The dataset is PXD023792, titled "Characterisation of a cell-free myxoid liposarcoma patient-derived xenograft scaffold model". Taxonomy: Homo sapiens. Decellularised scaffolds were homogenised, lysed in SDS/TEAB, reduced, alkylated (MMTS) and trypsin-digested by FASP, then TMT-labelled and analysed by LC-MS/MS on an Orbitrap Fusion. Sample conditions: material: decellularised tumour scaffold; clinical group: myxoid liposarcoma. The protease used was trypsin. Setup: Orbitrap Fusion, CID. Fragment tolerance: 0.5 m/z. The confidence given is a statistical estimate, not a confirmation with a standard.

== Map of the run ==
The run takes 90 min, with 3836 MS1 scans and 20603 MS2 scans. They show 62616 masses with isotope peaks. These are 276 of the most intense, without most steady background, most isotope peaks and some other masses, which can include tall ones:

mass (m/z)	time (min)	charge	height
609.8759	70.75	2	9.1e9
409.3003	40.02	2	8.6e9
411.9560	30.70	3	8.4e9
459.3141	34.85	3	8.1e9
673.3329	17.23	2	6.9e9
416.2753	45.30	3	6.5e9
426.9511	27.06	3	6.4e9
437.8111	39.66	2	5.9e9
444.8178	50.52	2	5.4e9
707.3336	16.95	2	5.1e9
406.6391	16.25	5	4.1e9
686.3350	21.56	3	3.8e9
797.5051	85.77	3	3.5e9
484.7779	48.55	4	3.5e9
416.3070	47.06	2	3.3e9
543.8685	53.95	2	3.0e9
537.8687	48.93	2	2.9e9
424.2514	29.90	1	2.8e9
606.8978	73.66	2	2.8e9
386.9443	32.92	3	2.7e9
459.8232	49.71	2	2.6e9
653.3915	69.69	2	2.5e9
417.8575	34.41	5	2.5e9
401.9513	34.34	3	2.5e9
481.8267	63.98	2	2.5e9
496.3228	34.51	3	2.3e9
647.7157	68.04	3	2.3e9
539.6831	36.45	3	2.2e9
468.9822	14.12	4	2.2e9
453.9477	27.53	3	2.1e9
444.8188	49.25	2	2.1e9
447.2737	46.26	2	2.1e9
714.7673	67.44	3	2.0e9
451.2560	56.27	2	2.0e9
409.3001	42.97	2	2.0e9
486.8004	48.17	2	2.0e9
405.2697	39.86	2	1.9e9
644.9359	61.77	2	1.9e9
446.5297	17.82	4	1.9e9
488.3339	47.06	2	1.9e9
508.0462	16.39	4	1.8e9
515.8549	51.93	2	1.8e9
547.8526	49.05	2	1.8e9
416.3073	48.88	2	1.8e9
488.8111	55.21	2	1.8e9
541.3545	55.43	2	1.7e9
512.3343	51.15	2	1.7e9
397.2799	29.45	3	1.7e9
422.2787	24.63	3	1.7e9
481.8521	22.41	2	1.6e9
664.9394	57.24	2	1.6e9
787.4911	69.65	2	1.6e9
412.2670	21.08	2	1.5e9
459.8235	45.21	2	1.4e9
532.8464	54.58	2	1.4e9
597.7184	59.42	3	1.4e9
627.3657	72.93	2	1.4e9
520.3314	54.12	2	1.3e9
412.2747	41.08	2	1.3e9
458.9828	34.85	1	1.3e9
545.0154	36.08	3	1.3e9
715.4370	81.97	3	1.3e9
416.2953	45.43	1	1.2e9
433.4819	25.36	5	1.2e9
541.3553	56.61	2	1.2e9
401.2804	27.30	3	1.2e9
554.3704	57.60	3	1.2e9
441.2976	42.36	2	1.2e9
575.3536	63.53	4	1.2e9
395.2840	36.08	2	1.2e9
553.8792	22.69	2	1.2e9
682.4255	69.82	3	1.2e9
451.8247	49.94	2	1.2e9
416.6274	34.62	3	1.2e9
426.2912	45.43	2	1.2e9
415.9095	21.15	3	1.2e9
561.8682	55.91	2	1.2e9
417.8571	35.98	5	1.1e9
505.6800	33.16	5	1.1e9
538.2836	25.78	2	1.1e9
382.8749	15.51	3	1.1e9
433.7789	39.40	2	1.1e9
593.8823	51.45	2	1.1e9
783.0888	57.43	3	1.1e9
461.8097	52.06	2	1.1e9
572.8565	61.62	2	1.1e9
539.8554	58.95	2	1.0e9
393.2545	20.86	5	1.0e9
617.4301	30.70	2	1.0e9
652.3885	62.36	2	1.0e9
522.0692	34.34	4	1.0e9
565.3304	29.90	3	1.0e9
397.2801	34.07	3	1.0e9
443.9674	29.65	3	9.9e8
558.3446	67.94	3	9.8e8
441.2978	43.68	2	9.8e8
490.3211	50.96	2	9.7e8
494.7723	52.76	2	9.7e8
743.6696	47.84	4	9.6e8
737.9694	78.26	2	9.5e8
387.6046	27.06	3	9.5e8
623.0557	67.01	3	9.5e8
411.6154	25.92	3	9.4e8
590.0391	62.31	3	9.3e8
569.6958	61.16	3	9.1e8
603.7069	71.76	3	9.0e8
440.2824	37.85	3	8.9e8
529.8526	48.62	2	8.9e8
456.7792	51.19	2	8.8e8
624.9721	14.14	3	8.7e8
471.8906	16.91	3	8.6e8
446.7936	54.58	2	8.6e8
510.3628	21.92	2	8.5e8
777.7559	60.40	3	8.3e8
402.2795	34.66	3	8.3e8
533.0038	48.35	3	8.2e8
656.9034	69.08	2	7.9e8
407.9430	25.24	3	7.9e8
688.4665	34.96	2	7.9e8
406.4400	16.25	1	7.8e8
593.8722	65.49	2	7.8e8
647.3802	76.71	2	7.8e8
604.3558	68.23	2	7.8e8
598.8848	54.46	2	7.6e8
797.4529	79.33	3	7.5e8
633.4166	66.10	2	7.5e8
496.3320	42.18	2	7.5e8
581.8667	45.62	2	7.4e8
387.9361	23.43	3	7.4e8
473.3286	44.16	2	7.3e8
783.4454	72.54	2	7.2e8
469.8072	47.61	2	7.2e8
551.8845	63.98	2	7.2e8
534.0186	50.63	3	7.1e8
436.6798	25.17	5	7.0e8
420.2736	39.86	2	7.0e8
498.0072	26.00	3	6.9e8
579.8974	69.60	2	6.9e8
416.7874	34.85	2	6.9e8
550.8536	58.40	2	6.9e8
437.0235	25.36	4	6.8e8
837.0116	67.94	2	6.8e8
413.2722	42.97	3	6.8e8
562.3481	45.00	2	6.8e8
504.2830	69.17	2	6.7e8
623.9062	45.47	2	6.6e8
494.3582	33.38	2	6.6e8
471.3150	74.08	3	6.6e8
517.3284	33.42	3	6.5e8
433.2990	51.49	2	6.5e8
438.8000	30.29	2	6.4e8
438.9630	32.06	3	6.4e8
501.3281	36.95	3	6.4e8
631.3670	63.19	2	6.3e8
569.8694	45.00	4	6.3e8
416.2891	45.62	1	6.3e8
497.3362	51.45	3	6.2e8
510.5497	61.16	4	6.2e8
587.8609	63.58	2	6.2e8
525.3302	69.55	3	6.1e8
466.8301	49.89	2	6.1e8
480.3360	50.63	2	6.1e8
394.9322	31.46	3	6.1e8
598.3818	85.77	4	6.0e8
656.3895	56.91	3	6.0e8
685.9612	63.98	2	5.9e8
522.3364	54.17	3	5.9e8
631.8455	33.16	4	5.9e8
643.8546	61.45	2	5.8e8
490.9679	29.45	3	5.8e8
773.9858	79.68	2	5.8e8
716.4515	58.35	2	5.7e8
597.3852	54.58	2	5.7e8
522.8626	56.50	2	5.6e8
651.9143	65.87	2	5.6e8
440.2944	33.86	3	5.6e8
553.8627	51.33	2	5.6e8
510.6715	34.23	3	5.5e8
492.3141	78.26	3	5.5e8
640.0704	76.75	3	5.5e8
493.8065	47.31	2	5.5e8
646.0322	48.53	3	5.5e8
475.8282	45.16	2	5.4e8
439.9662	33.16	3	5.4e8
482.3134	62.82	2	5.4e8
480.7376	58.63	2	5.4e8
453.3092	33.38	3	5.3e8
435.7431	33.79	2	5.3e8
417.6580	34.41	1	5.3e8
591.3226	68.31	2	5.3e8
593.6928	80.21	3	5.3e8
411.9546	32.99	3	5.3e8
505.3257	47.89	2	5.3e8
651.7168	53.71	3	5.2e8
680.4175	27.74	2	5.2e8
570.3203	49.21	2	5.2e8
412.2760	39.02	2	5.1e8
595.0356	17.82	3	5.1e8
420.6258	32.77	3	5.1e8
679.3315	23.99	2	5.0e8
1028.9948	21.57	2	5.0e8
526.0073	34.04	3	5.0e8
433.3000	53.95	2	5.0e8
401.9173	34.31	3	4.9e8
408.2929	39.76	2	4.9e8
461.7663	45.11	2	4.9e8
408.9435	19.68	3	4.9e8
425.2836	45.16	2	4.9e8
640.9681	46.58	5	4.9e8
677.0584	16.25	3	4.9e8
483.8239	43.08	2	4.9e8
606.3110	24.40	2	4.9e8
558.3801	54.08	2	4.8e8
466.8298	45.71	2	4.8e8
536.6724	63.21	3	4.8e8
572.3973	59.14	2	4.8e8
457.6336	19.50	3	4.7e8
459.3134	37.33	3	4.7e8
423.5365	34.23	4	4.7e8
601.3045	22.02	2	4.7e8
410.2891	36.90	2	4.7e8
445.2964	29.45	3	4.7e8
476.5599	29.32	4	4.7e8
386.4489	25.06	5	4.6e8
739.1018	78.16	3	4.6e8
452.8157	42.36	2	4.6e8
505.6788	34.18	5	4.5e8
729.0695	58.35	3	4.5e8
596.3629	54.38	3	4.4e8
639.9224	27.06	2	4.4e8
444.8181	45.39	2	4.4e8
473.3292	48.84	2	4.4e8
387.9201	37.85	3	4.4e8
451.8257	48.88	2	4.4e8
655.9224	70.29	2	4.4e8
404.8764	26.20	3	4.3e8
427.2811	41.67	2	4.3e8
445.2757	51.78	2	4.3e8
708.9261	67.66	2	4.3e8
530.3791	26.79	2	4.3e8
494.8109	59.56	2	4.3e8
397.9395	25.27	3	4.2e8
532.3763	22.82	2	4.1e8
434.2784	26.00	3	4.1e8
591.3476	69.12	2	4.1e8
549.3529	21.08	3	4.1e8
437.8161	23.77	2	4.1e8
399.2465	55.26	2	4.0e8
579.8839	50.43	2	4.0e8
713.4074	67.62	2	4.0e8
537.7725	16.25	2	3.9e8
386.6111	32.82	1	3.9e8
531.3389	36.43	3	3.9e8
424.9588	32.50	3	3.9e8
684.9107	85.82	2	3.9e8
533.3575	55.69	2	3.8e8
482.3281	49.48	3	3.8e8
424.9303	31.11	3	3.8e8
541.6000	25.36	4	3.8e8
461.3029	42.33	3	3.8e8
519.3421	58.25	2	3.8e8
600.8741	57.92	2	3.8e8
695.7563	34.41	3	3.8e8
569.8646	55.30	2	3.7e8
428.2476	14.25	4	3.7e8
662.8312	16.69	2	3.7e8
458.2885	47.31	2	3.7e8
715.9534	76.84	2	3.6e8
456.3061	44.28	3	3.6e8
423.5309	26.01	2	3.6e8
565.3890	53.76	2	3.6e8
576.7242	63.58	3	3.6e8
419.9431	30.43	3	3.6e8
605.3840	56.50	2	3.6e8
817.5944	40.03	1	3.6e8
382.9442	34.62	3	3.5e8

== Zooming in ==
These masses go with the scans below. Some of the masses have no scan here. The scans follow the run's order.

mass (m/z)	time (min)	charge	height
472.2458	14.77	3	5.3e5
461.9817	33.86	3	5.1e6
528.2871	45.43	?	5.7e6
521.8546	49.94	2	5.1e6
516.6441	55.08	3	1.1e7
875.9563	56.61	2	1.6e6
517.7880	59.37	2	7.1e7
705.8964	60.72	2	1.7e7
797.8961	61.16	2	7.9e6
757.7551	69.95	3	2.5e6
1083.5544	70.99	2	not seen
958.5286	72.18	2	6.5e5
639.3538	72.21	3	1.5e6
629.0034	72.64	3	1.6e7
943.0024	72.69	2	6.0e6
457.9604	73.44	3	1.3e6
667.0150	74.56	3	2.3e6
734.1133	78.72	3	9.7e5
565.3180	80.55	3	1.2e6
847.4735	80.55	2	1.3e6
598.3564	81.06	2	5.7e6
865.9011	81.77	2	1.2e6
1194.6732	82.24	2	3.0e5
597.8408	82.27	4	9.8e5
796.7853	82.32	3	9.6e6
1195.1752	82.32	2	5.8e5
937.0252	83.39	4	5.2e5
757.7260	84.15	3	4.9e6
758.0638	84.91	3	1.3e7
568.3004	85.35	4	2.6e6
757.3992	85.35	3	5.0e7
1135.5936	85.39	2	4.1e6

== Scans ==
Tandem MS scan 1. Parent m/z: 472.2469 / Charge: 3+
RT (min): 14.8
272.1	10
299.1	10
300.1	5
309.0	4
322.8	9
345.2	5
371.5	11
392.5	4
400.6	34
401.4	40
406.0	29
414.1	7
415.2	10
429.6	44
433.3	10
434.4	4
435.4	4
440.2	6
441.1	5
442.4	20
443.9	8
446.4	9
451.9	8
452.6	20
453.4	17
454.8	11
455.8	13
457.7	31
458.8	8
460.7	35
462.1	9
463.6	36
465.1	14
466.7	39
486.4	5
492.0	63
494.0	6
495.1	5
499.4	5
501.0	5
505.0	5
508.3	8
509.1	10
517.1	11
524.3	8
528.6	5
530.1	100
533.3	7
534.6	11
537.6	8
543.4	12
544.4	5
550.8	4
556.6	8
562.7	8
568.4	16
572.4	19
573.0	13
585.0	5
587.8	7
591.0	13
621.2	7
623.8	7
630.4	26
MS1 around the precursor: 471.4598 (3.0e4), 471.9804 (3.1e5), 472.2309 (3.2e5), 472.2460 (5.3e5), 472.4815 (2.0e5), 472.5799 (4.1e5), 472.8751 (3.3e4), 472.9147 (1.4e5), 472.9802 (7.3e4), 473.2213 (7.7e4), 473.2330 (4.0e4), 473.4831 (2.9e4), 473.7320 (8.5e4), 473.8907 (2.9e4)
Rank 1: [TMT6plex]-REENQEQPR [80%] / something else [20%]
Matched peaks: y(2) 272.1 | b(3)++ 322.8 | b(5)++ 443.9 | b(7)++ 572.4

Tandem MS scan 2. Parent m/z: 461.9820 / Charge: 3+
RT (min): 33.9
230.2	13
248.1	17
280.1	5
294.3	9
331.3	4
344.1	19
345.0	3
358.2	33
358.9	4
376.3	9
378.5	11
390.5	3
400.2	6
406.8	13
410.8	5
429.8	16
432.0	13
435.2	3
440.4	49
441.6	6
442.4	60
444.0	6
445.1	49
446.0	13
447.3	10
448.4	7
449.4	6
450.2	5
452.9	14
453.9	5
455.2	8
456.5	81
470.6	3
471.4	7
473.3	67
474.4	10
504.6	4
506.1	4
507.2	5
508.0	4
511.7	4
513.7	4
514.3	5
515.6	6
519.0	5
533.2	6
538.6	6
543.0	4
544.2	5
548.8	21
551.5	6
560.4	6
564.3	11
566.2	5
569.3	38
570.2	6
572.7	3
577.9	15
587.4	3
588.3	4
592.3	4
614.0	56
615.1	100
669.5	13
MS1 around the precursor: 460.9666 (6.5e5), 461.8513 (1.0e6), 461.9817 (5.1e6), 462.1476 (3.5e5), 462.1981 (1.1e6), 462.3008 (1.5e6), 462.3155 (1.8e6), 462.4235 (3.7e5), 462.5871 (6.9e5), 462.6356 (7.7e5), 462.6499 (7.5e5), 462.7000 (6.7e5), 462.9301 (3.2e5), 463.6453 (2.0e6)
Rank 1: no peptide assigned

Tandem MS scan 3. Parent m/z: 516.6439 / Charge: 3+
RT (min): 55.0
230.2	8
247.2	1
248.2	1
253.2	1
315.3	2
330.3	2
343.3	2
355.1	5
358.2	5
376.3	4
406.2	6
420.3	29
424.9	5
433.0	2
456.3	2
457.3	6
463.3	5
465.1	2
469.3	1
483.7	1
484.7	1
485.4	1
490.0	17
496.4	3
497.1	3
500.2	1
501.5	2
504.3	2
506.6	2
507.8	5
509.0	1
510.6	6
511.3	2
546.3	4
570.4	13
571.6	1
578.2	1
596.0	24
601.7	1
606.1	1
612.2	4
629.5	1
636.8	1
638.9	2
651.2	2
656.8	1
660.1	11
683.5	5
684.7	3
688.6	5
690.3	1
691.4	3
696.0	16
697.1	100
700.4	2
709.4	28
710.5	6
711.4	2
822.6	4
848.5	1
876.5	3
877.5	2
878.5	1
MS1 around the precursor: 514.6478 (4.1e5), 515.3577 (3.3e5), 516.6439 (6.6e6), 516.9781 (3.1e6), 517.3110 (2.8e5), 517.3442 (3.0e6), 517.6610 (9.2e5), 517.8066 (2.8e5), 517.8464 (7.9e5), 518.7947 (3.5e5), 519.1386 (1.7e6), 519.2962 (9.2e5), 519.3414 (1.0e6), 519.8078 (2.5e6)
Rank 1: [TMT6plex]-QVLIRPC[Methylthio]SK[TMT6plex] [99%]
Matched peaks: y(4)++ 355.1 | y(1) 376.3 | b(5)++ 420.3 | b(2) 457.3 | y(2) 463.3 | y(6)++ 490.0 | y(7)++ 546.3 | b(3) 570.4 | b(3) iso1 571.6 | y(8)++ 596.0 | y(3) 612.2 | b(4) 683.5 | y(4)-H2O 691.4 | y(4) 709.4 | y(4) iso1 710.5

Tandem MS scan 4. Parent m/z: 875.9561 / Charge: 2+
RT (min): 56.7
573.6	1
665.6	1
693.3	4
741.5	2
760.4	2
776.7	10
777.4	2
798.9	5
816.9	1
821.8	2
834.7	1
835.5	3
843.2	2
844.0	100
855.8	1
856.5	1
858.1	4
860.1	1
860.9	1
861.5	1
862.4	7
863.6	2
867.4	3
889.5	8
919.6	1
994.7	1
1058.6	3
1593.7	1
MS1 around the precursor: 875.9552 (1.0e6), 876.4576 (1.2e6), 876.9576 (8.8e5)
Rank 1: [TMT6plex]-LC[Methylthio]NSPVPQM[Oxidation]GGK[TMT6plex] [90%]
Matched peaks: b(4) 693.3 | y(6) 862.4 | b(6) 889.5 | y(8) 1058.6

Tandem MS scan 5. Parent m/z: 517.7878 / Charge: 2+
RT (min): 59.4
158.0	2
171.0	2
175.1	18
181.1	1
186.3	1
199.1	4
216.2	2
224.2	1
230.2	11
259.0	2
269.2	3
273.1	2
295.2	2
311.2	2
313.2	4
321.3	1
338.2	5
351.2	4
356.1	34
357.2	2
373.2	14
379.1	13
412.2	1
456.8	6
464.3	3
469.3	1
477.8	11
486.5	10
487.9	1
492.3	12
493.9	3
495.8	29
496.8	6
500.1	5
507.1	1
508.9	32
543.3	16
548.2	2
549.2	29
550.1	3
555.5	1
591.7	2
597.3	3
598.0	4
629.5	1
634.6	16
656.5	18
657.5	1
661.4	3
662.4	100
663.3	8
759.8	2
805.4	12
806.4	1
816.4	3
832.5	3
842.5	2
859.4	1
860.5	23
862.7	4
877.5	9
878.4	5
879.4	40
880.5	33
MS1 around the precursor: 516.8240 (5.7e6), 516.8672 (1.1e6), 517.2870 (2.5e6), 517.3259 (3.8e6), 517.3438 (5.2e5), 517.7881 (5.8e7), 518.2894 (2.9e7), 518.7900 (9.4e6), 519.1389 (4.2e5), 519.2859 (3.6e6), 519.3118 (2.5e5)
Rank 1: [TMT6plex]-C[Methylthio]LGIPTR [99%]
Matched peaks: y(1)-NH3 158.0 | y(1) 175.1 | a(1) 351.2 | y(3) 373.2 | b(1) 379.1 | a(2) 464.3 | y(4) 486.5 | b(2) 492.3 | precursor-H2O++ 508.9 | y(5) 543.3 | b(3) 549.2 | b(3) iso1 550.1 | y(6) 656.5 | y(6) iso1 657.5 | b(4) 662.4 | b(4) iso1 663.3 | a(6) 832.5 | b(6) 860.5

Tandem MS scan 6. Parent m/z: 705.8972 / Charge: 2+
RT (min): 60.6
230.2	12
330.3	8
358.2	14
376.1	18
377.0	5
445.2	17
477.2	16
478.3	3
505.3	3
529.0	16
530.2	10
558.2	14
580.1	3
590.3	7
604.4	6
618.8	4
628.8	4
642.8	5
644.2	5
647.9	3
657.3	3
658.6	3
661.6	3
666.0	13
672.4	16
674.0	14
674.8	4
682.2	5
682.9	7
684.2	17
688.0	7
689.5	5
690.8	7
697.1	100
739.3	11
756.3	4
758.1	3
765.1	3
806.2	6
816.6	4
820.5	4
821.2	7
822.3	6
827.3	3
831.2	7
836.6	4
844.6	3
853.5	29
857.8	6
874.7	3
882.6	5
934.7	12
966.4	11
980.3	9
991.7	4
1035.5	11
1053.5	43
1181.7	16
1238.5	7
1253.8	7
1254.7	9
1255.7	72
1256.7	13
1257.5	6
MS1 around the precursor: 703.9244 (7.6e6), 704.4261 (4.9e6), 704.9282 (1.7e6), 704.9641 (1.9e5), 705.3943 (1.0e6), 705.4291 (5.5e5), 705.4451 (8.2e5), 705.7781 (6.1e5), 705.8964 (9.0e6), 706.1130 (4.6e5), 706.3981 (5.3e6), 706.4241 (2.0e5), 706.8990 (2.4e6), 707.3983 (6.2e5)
Rank 1: [TMT6plex]-QSLNC[Methylthio]LTK[TMT6plex] [99%]
Matched peaks: a(1) 330.3 | b(1) 358.2 | y(1) 376.1 | y(1) iso1 377.0 | b(2) 445.2 | y(2) 477.2 | y(2) iso1 478.3 | a(3) 530.2 | b(3) 558.2 | y(3) 590.3 | b(4) 672.4 | precursor-H2O++ 697.1 | y(4) 739.3 | b(5) 821.2 | y(5) 853.5 | y(6) 966.4 | b(7) 1035.5 | y(7) 1053.5

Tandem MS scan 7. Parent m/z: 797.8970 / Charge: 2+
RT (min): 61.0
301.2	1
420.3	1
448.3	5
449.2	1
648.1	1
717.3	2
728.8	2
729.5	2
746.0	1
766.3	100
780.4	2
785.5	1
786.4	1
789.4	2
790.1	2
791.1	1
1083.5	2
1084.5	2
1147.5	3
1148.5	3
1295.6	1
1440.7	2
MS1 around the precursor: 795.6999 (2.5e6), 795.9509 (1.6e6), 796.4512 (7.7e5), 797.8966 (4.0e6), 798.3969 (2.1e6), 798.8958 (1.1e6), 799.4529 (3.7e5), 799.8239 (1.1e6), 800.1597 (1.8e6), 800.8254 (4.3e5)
Rank 1: [TMT6plex]-AFPGM[Oxidation]C[Methylthio]TYGK[TMT6plex] [60%] / something else [40%]
Matched peaks: b(1) 301.2 | a(2) 420.3 | b(2) 448.3 | b(2) iso1 449.2 | y(8) 1147.5

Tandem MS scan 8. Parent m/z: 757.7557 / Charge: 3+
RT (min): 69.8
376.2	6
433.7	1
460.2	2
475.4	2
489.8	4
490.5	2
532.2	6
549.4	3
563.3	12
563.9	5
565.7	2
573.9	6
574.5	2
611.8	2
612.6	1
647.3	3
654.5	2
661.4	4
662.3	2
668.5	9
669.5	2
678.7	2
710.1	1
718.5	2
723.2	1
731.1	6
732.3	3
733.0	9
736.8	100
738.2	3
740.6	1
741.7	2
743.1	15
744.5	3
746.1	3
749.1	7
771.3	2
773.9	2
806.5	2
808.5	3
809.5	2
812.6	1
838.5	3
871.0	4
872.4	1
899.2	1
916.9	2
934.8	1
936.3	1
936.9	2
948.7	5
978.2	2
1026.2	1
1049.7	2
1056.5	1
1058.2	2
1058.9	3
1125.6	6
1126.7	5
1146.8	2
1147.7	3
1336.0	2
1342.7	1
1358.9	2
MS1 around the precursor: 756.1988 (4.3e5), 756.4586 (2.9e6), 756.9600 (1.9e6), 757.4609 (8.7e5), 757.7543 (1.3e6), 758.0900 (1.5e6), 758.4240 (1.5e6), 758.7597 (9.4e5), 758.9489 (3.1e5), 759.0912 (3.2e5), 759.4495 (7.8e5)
Rank 1: [TMT6plex]-C[Methylthio]K[TMT6plex]ELFPIQM[Oxidation]EGVK[TMT6plex] [99%]
Matched peaks: y(1) 376.2 | y(2) 475.4 | b(4)++ 489.8 | y(3) 532.2 | b(5)++ 563.3 | y(8)++ 573.9 | b(6)++ 611.8 | y(9)++ 647.3 | y(4) 661.4 | y(4) iso1 662.3 | b(7)++ 668.5 | y(5) 808.5 | y(5) iso1 809.5 | b(12)++ 948.7 | b(5) 1125.6

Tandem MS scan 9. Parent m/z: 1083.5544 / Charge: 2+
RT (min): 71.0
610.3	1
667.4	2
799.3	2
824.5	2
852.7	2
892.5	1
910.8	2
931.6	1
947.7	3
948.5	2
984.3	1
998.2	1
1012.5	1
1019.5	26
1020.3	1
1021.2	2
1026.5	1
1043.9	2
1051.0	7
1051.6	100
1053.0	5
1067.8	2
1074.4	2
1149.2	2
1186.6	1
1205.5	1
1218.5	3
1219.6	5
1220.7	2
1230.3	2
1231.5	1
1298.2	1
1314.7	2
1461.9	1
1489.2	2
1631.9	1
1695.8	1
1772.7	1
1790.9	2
Rank 1: [TMT6plex]-LQSFFGGTVM[Oxidation]GESGM[Oxidation]K[TMT6plex] [90%]
Matched peaks: y(4) 667.4 | b(5) 852.7 | b(6)-NH3 892.5 | precursor-H2O++ 1074.4 | b(15) 1790.9

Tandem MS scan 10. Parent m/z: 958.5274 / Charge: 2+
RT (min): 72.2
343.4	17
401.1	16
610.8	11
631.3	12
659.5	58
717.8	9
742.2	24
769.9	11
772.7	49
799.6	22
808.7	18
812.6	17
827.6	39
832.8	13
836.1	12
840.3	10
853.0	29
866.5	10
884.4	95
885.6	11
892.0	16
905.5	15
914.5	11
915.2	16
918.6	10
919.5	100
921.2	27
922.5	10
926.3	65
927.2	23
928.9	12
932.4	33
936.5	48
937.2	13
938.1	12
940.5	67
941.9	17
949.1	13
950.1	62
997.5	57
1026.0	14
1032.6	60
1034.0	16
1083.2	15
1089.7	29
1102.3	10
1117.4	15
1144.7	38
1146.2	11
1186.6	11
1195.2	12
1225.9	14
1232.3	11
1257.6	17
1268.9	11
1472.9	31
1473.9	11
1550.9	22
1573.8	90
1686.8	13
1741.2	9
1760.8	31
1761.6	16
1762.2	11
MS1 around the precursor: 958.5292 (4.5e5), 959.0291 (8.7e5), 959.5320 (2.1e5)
Rank 1: [TMT6plex]-ITSQIFIGPTYYQR [99%]
Matched peaks: b(1) 343.4 | a(4) 631.3 | b(4) 659.5 | b(5) 772.7 | y(6) 827.6 | y(7)-H2O 866.5 | y(7) 884.4 | y(7) iso1 885.6 | b(6) 919.5 | y(8) 997.5 | b(7) 1032.6 | b(8) 1089.7 | y(9) 1144.7 | b(9) 1186.6 | y(10) 1257.6 | y(12) 1472.9 | y(12) iso1 1473.9 | y(13) 1573.8

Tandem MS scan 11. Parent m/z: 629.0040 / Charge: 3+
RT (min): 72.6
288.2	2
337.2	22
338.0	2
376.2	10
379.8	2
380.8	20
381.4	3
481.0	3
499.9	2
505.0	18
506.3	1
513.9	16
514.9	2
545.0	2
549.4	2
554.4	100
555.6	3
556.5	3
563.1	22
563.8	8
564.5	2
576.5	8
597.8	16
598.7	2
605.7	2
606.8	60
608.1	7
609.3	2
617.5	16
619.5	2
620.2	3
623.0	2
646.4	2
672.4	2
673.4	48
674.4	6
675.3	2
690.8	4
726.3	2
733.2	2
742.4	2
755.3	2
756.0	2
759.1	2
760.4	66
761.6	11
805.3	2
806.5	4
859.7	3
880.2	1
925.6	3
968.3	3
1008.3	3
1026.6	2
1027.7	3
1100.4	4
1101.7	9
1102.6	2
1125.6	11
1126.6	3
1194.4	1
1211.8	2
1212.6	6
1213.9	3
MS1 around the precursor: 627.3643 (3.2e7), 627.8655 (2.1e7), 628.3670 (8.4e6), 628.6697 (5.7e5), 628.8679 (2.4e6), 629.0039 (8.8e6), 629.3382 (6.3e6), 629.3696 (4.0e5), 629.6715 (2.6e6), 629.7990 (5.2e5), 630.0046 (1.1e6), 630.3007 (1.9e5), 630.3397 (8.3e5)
Rank 1: [TMT6plex]-LSC[Methylthio]FAQTVSPAEK[TMT6plex] [99%]
Matched peaks: y(4)++ 337.2 | y(1) 376.2 | y(5)++ 380.8 | y(7)++ 481.0 | b(7)-H2O++ 505.0 | b(7)++ 513.9 | b(8)-H2O++ 554.4 | b(8)++ 563.1 | y(3) 576.5 | b(9)-H2O++ 597.8 | b(9)++ 606.8 | y(4) 673.4 | y(4) iso1 674.4 | b(11)++ 690.8 | b(4) 726.3 | y(5) 760.4 | y(5) iso1 761.6 | b(6) 925.6 | b(7) 1026.6 | b(8) 1125.6 | b(8) iso1 1126.6 | b(9) 1212.6

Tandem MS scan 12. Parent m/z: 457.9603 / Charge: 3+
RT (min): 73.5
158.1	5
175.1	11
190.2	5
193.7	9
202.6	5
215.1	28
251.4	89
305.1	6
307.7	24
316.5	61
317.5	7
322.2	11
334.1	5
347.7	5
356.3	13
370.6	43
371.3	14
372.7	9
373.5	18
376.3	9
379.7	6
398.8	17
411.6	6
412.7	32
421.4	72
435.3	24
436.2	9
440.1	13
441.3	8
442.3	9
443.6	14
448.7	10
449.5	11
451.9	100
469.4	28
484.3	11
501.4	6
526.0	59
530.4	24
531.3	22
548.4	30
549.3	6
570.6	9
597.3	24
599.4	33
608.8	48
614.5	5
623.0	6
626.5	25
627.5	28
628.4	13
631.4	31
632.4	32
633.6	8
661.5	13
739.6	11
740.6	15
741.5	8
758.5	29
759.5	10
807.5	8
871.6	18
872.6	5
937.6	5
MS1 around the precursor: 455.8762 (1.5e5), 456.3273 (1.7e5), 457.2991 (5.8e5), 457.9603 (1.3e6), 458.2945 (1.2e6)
Rank 1: [TMT6plex]-RDLPLLLFR [99%]
Matched peaks: y(1)-NH3 158.1 | y(1) 175.1 | b(1)++ 193.7 | b(2)++ 251.4 | y(2)-NH3 305.1 | b(3)++ 307.7 | y(2) 322.2 | b(4)++ 356.3 | y(6)++ 379.7 | b(5)++ 412.7 | y(3) 435.3 | b(6)++ 469.4 | b(2)-NH3 484.3 | b(2) 501.4 | b(7)++ 526.0 | y(4) 548.4 | y(4) iso1 549.3 | b(3)-NH3 597.3 | b(8)++ 599.4 | b(3) 614.5 | y(5) 661.5 | y(6) 758.5 | y(6) iso1 759.5 | b(5)-NH3 807.5 | y(7) 871.6 | y(7) iso1 872.6 | b(6) 937.6

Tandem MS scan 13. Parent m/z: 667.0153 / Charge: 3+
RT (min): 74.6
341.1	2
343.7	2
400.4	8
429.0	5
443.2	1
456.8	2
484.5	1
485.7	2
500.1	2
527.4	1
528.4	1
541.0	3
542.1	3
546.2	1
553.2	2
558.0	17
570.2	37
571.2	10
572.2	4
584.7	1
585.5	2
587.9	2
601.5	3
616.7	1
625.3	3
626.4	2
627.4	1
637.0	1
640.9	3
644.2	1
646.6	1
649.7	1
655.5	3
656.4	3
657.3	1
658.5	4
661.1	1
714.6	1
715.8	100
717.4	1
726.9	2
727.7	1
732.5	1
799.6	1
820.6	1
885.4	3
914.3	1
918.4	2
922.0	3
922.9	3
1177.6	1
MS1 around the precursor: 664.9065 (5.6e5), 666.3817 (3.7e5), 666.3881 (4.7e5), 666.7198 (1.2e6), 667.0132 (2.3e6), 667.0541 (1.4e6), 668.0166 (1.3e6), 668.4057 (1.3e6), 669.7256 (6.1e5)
Rank 1: [TMT6plex]-K[TMT6plex]VLISDSLDPC[Methylthio]C[Methylthio]R [99%]
Matched peaks: b(6)++ 558.0 | y(4) 570.2 | y(4) iso1 571.2 | b(7)++ 601.5 | b(9)++ 715.8 | y(7) 885.4

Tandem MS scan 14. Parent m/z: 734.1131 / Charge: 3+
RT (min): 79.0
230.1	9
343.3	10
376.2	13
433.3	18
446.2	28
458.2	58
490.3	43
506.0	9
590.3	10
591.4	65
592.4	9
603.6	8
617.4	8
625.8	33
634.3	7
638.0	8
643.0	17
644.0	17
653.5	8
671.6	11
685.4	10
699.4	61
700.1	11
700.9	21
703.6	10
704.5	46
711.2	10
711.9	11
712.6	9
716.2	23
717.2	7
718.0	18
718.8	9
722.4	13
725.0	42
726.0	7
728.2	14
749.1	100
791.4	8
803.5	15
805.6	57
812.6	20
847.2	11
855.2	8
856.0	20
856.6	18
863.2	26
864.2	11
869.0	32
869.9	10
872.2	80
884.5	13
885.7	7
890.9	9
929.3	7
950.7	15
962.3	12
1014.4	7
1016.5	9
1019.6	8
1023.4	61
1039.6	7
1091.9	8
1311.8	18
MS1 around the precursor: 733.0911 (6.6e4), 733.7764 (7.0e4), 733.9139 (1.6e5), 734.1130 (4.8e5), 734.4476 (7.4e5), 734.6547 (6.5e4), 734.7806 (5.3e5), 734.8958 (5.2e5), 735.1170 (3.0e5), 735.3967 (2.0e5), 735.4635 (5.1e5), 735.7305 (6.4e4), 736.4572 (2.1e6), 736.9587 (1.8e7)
Rank 1: [TMT6plex]-LDQRVPQIAFVITGGK[TMT6plex] [99%]
Matched peaks: b(1) 343.3 | y(1) 376.2 | y(2) 433.3 | b(2) 458.2 | y(3) 490.3 | b(8)++ 590.3 | y(4) 591.4 | y(4) iso1 592.4 | b(9)++ 625.8 | y(11)-H2O++ 671.6 | b(10)++ 699.4 | y(5) 704.5 | precursor-H2O+++ 728.2 | b(11)++ 749.1 | y(6) 803.5 | b(12)++ 805.6 | b(13)-H2O++ 847.2 | b(13)++ 856.0 | y(14)-H2O++ 863.2 | y(14)++ 872.2 | b(14)++ 884.5 | y(7) 950.7

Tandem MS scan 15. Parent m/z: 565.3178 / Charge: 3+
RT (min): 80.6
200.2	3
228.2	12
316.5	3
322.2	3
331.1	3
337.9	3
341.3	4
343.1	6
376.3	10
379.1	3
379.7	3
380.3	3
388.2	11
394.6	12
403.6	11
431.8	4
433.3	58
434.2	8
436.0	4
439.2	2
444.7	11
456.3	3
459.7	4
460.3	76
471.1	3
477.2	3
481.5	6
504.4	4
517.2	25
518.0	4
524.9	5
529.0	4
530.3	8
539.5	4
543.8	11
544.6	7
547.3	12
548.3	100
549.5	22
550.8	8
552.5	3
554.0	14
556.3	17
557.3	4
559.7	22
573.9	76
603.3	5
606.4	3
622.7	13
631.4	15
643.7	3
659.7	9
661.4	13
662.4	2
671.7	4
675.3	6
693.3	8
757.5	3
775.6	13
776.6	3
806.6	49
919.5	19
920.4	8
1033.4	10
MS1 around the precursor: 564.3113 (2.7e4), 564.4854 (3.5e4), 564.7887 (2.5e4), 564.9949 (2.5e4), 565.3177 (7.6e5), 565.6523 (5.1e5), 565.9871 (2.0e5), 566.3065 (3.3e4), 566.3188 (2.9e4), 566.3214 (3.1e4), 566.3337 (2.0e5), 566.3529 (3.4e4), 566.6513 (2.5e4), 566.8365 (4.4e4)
Rank 1: [TMT6plex]-VC[Methylthio]QSLINLDGK[TMT6plex] [99%]
Matched peaks: y(1) 376.3 | y(5)++ 388.2 | b(5)-H2O++ 394.6 | b(5)++ 403.6 | y(2) 433.3 | y(2) iso1 434.2 | y(6)++ 444.7 | b(6)++ 460.3 | b(7)++ 517.2 | y(3)-H2O 530.3 | y(3) 548.3 | precursor-H2O+++ 559.7 | b(8)++ 573.9 | b(3) 606.4 | b(9)++ 631.4 | b(10)++ 659.7 | y(4) 661.4 | y(4) iso1 662.4 | b(4)-H2O 675.3 | b(4) 693.3 | y(5) 775.6 | y(5) iso1 776.6 | b(5) 806.6 | b(6) 919.5 | b(6) iso1 920.4 | b(7) 1033.4

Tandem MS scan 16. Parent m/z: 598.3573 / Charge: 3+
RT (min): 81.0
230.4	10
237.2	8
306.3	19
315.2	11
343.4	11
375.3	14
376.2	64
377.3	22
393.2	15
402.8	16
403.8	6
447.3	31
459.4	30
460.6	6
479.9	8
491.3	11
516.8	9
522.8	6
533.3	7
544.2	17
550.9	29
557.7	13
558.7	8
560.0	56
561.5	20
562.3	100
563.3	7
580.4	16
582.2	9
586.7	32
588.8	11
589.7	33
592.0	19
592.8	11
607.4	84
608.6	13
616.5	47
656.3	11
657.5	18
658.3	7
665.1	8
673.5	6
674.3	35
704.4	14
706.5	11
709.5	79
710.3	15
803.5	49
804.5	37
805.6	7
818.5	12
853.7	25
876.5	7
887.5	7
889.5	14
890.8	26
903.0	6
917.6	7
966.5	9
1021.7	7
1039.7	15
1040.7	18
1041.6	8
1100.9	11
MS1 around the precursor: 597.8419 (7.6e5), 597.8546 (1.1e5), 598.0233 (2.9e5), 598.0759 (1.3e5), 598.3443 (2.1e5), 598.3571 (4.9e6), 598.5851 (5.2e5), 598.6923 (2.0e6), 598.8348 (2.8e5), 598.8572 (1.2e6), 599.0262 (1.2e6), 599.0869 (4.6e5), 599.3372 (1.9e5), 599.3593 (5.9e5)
Rank 1: [TMT6plex]-NSILFLNSLDAK[TMT6plex] [99%]
Matched peaks: y(1) 376.2 | y(1) iso1 377.3 | y(2) 447.3 | b(6)++ 459.4 | b(7)++ 516.8 | b(3) 544.2 | b(8)-H2O++ 550.9 | b(8)++ 560.0 | y(3) 562.3 | y(3) iso1 563.3 | b(9)-H2O++ 607.4 | b(9)++ 616.5 | b(10)-H2O++ 665.1 | b(10)++ 674.3 | b(11)++ 709.5 | y(6) 876.5 | b(6) 917.6

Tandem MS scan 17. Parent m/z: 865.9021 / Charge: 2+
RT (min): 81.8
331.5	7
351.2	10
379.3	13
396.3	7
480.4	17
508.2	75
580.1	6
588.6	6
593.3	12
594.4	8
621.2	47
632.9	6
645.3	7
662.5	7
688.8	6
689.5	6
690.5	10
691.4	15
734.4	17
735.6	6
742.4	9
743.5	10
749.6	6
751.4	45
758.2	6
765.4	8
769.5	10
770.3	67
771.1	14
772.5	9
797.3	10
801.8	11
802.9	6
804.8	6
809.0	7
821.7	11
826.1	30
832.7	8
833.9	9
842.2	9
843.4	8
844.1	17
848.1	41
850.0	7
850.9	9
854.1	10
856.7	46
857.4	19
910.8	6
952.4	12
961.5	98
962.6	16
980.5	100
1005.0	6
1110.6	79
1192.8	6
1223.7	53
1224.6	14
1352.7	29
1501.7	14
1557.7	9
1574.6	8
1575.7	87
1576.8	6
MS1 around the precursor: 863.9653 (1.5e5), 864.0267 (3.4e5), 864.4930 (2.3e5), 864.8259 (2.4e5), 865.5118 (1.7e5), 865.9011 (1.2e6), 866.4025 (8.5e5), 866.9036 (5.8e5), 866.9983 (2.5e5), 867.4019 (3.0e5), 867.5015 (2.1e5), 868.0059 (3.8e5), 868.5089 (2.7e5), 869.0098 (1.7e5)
Rank 1: [TMT6plex]-C[Methylthio]ELC[Methylthio]PLPGTSAYR [90%]
Matched peaks: a(1) 351.2 | b(1) 379.3 | a(2) 480.4 | b(2) 508.2 | a(3) 593.3 | b(3) 621.2 | y(7)-NH3 734.4 | a(4) 742.4 | y(7) 751.4 | b(4) 770.3 | b(4) iso1 771.1 | precursor-H2O++ 856.7 | y(9) 961.5 | y(9) iso1 962.6 | b(6) 980.5 | y(10) 1110.6 | y(11) 1223.7 | y(11) iso1 1224.6 | y(12) 1352.7

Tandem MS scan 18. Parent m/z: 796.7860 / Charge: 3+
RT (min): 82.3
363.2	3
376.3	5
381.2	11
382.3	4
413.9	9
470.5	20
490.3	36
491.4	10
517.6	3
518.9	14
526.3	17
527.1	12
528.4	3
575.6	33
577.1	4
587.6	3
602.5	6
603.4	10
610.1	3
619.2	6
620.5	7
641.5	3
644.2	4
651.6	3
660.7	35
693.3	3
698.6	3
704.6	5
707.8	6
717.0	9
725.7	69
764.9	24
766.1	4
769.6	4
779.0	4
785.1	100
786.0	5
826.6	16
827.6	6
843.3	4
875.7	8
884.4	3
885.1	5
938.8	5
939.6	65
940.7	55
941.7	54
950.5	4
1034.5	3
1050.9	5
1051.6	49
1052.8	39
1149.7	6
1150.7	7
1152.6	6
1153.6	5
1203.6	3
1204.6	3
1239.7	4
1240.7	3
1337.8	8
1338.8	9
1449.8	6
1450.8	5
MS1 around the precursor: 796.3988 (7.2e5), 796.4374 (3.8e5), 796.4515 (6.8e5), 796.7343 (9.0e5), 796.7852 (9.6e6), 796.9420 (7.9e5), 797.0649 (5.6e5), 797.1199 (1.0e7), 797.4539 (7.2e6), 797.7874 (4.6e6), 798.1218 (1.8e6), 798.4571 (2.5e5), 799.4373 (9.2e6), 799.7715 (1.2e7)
Rank 1: [TMT6plex]-QAVLGAGLPISTPC[Methylthio]TTINK[TMT6plex] [99%]
Matched peaks: y(1) 376.3 | b(7)++ 413.9 | b(8)++ 470.5 | y(2) 490.3 | y(2) iso1 491.4 | b(9)++ 518.9 | y(7)++ 526.3 | b(3) 528.4 | b(10)++ 575.6 | y(3) 603.4 | y(9)++ 620.5 | b(4) 641.5 | b(12)-H2O++ 660.7 | b(5) 698.6 | y(4) 704.6 | y(11)++ 725.7 | b(6) 769.6 | b(7) 826.6 | b(7) iso1 827.6 | b(8) 939.6 | y(7)-NH3 1034.5 | y(7) 1051.6 | y(7) iso1 1052.8 | b(10) 1149.7 | y(8) 1152.6 | y(8) iso1 1153.6 | y(9) 1239.7 | y(9) iso1 1240.7 | b(12) 1337.8 | y(11) 1449.8 | y(11) iso1 1450.8

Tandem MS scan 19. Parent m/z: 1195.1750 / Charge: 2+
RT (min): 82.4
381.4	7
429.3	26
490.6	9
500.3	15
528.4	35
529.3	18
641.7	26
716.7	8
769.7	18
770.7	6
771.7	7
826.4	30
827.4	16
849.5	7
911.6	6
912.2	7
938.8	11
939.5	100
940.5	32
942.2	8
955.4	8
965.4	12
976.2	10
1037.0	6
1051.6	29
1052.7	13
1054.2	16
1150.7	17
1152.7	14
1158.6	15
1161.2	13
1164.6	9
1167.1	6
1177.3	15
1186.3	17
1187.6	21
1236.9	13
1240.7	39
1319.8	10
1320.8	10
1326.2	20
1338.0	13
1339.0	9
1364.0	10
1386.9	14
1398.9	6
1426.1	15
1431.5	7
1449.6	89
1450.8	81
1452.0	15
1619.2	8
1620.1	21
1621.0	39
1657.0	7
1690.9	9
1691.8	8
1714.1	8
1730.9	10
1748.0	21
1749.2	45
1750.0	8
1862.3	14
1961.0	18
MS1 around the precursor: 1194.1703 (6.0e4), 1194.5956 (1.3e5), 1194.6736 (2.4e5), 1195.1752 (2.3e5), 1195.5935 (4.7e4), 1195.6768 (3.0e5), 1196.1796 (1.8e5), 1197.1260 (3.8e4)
Rank 1: [TMT6plex]-QAVLGAGLPISTPC[Methylthio]TTINK[TMT6plex] with an M+1 precursor [99%]
Matched peaks: b(2) 429.3 | y(2) 490.6 | a(3) 500.3 | b(3) 528.4 | y(11)-H2O++ 716.7 | b(6) 769.7 | b(6) iso1 770.7 | b(7) 826.4 | b(7) iso1 827.4 | a(8) 911.6 | b(8) 939.5 | b(8) iso1 940.5 | y(7) 1051.6 | y(7) iso1 1052.7 | y(8) 1152.7 | b(11) 1236.9 | b(12)-H2O 1319.8 | b(12)-NH3 1320.8 | b(12) 1338.0 | b(12) iso1 1339.0 | y(11) 1449.6 | y(11) iso1 1450.8 | y(13) 1620.1 | a(15) 1657.0 | y(14) 1690.9 | y(14) iso1 1691.8 | y(15)-NH3 1730.9 | y(15) 1748.0

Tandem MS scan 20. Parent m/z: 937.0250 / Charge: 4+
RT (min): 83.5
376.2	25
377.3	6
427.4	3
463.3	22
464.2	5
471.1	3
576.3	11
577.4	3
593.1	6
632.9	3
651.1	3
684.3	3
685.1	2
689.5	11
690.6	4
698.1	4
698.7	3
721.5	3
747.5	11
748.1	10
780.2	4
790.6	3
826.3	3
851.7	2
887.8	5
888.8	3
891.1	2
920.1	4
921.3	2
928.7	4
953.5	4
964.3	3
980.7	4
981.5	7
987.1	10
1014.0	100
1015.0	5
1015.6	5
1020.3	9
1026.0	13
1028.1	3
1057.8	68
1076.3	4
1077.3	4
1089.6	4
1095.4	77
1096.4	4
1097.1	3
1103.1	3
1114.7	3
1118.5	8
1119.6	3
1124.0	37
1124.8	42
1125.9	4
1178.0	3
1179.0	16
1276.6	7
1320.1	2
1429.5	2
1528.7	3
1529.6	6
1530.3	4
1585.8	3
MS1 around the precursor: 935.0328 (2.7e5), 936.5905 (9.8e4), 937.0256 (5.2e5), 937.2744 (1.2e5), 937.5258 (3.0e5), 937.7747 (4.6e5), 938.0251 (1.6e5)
Rank 1: [TMT6plex]-AGQRPSLSGTPLVSANQGVTGM[Oxidation]PVSAFTVILSK[TMT6plex] [90%]
Matched peaks: y(1) 376.2 | y(1) iso1 377.3 | y(2) 463.3 | y(2) iso1 464.2 | y(3) 576.3 | y(3) iso1 577.4 | y(4) 689.5 | y(4) iso1 690.6 | b(5)-H2O 721.5 | b(13)++ 747.5 | b(19)++ 1026.0 | b(20)++ 1076.3 | y(8)-H2O 1089.6 | y(31)-H2O+++ or b(32)+++ 1124.0 | b(22)++ 1178.0 | b(29)++ 1528.7

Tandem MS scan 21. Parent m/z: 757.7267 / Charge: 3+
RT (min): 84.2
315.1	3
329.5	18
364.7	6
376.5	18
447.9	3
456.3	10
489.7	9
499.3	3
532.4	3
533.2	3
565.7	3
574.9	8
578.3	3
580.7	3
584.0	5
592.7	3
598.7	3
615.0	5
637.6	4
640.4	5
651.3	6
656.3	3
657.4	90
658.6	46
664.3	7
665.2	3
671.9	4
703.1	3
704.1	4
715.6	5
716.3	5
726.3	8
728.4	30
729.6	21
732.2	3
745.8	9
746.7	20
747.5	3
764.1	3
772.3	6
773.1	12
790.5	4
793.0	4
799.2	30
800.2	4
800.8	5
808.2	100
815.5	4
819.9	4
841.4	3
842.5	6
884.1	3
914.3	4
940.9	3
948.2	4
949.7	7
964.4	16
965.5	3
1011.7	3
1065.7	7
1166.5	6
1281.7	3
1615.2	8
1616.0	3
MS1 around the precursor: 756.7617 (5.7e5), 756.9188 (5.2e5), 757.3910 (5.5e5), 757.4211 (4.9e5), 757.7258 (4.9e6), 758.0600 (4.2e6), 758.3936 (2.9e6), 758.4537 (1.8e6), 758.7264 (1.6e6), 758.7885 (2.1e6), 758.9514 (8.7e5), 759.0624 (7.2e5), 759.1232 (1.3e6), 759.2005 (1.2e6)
Rank 1: [TMT6plex]-IISNASC[Methylthio]TTN[Deamidated]C[Methylthio]LAPLAK[TMT6plex] [35%] / [TMT6plex]-IISN[Deamidated]ASC[Methylthio]TTNC[Methylthio]LAPLAK[TMT6plex] [10%] / something else [55%]
Matched peaks (top candidate): a(1) 315.1 | y(4)++ or b(4)++ 329.5 | b(2) 456.3 | b(8)++ 533.2 | b(9)-H2O++ 574.9 | y(4) or b(4) 657.4 | y(5) or b(5) 728.4 | y(13)++ or b(13)++ 808.2 | b(6) 815.5 | y(6) 841.4 | b(7) 964.4 | b(7) iso1 965.5 | b(9) 1166.5

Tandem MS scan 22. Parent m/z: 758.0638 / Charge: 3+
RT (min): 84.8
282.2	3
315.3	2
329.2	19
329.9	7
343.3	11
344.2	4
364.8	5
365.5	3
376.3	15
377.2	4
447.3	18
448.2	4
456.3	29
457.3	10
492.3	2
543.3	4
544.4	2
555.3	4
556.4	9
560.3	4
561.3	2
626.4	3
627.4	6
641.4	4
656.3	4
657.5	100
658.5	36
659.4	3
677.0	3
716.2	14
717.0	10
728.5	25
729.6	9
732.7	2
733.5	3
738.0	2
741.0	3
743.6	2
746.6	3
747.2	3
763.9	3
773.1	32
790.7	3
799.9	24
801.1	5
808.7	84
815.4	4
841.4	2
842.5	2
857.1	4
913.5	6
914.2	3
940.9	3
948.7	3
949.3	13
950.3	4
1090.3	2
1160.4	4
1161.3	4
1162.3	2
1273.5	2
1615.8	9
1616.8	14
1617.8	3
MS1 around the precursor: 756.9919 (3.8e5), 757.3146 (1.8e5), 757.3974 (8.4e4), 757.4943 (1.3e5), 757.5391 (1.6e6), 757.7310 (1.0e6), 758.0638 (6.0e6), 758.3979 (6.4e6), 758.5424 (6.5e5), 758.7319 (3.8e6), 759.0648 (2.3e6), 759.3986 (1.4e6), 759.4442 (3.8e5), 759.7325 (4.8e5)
Rank 1: [TMT6plex]-IISNASC[Trioxidation]TTNC[Methylthio]LAPLAK[TMT6plex] [60%] / something else [40%]
Matched peaks: a(1) 315.3 | y(4)++ or b(4)++ 329.2 | b(1) 343.3 | y(1) 376.3 | y(1) iso1 377.2 | y(2) 447.3 | y(2) iso1 448.2 | b(2) 456.3 | b(2) iso1 457.3 | y(3) 560.3 | y(3) iso1 561.3 | y(4) or b(4) 657.5 | b(11)++ 716.2 | y(5) 728.5 | y(12)++ or b(12)++ 773.1 | y(13)++ or b(13)++ 808.7 | b(6) 815.4 | b(15)++ 913.5 | b(16)++ or b(7)-NH3 949.3 | y(13) or b(13) 1615.8

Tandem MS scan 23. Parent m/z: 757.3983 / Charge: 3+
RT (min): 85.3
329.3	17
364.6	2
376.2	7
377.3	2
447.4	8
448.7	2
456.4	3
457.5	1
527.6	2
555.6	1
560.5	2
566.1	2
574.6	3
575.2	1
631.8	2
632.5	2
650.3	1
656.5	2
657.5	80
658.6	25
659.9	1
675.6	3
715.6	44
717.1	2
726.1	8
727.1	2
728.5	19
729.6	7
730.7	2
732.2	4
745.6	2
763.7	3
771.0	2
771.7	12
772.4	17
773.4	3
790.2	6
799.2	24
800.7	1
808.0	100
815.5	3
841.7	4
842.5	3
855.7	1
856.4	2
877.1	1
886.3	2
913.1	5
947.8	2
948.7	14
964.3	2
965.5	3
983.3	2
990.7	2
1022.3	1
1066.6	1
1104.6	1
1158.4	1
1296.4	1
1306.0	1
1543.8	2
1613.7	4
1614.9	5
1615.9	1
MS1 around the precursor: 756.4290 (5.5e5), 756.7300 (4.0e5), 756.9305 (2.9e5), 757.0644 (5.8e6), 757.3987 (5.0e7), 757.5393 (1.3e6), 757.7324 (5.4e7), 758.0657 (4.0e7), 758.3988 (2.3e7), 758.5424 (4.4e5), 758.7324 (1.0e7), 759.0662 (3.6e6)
Rank 1: [TMT6plex]-IISNASC[Methylthio]TTNC[Methylthio]LAPLAK[TMT6plex] [99%]
Matched peaks: y(4)++ or b(4)++ 329.3 | y(1) 376.2 | y(1) iso1 377.3 | y(2) 447.4 | b(2) 456.4 | b(2) iso1 457.5 | y(4) or b(4) 657.5 | b(11)++ 715.6 | y(5) or b(5) 728.5 | b(12)++ or y(12)++ 771.7 | y(13)-NH3++ or b(13)-NH3++ 799.2 | b(6) 815.5 | y(6) 841.7 | b(16)++ 947.8 | y(7) 990.7 | y(8) 1104.6

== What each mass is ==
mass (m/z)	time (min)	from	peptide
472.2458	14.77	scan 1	[TMT6plex]-REENQEQPR (uncertain)
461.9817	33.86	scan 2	unknown
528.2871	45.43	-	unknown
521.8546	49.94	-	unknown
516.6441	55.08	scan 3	[TMT6plex]-QVLIRPC[Methylthio]SK[TMT6plex]
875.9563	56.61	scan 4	[TMT6plex]-LC[Methylthio]NSPVPQM[Oxidation]GGK[TMT6plex]
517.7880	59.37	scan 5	[TMT6plex]-C[Methylthio]LGIPTR
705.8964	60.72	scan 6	[TMT6plex]-QSLNC[Methylthio]LTK[TMT6plex]
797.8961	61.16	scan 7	[TMT6plex]-AFPGM[Oxidation]C[Methylthio]TYGK[TMT6plex] (uncertain)
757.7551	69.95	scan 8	[TMT6plex]-C[Methylthio]K[TMT6plex]ELFPIQM[Oxidation]EGVK[TMT6plex]
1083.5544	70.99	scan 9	[TMT6plex]-LQSFFGGTVM[Oxidation]GESGM[Oxidation]K[TMT6plex]
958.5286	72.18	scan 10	[TMT6plex]-ITSQIFIGPTYYQR
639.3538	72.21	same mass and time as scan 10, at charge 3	[TMT6plex]-ITSQIFIGPTYYQR
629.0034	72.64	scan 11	[TMT6plex]-LSC[Methylthio]FAQTVSPAEK[TMT6plex]
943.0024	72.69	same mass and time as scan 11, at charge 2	[TMT6plex]-LSC[Methylthio]FAQTVSPAEK[TMT6plex]
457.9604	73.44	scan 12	[TMT6plex]-RDLPLLLFR
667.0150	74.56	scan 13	[TMT6plex]-K[TMT6plex]VLISDSLDPC[Methylthio]C[Methylthio]R
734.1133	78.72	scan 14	[TMT6plex]-LDQRVPQIAFVITGGK[TMT6plex]
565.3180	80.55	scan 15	[TMT6plex]-VC[Methylthio]QSLINLDGK[TMT6plex]
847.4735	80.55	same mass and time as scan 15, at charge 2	[TMT6plex]-VC[Methylthio]QSLINLDGK[TMT6plex]
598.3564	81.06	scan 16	[TMT6plex]-NSILFLNSLDAK[TMT6plex]
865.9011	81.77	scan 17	[TMT6plex]-C[Methylthio]ELC[Methylthio]PLPGTSAYR
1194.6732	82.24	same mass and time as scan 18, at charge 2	[TMT6plex]-QAVLGAGLPISTPC[Methylthio]TTINK[TMT6plex]
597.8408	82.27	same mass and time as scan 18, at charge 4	[TMT6plex]-QAVLGAGLPISTPC[Methylthio]TTINK[TMT6plex]
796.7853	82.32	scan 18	[TMT6plex]-QAVLGAGLPISTPC[Methylthio]TTINK[TMT6plex]
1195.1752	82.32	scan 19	[TMT6plex]-QAVLGAGLPISTPC[Methylthio]TTINK[TMT6plex] with an M+1 precursor
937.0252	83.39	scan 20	[TMT6plex]-AGQRPSLSGTPLVSANQGVTGM[Oxidation]PVSAFTVILSK[TMT6plex]
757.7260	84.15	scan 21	[TMT6plex]-IISNASC[Methylthio]TTN[Deamidated]C[Methylthio]LAPLAK[TMT6plex] (only a guess)
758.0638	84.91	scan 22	[TMT6plex]-IISNASC[Trioxidation]TTNC[Methylthio]LAPLAK[TMT6plex] (uncertain)
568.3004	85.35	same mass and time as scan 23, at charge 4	[TMT6plex]-IISNASC[Methylthio]TTNC[Methylthio]LAPLAK[TMT6plex]
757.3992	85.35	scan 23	[TMT6plex]-IISNASC[Methylthio]TTNC[Methylthio]LAPLAK[TMT6plex]
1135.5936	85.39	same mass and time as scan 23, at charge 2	[TMT6plex]-IISNASC[Methylthio]TTNC[Methylthio]LAPLAK[TMT6plex]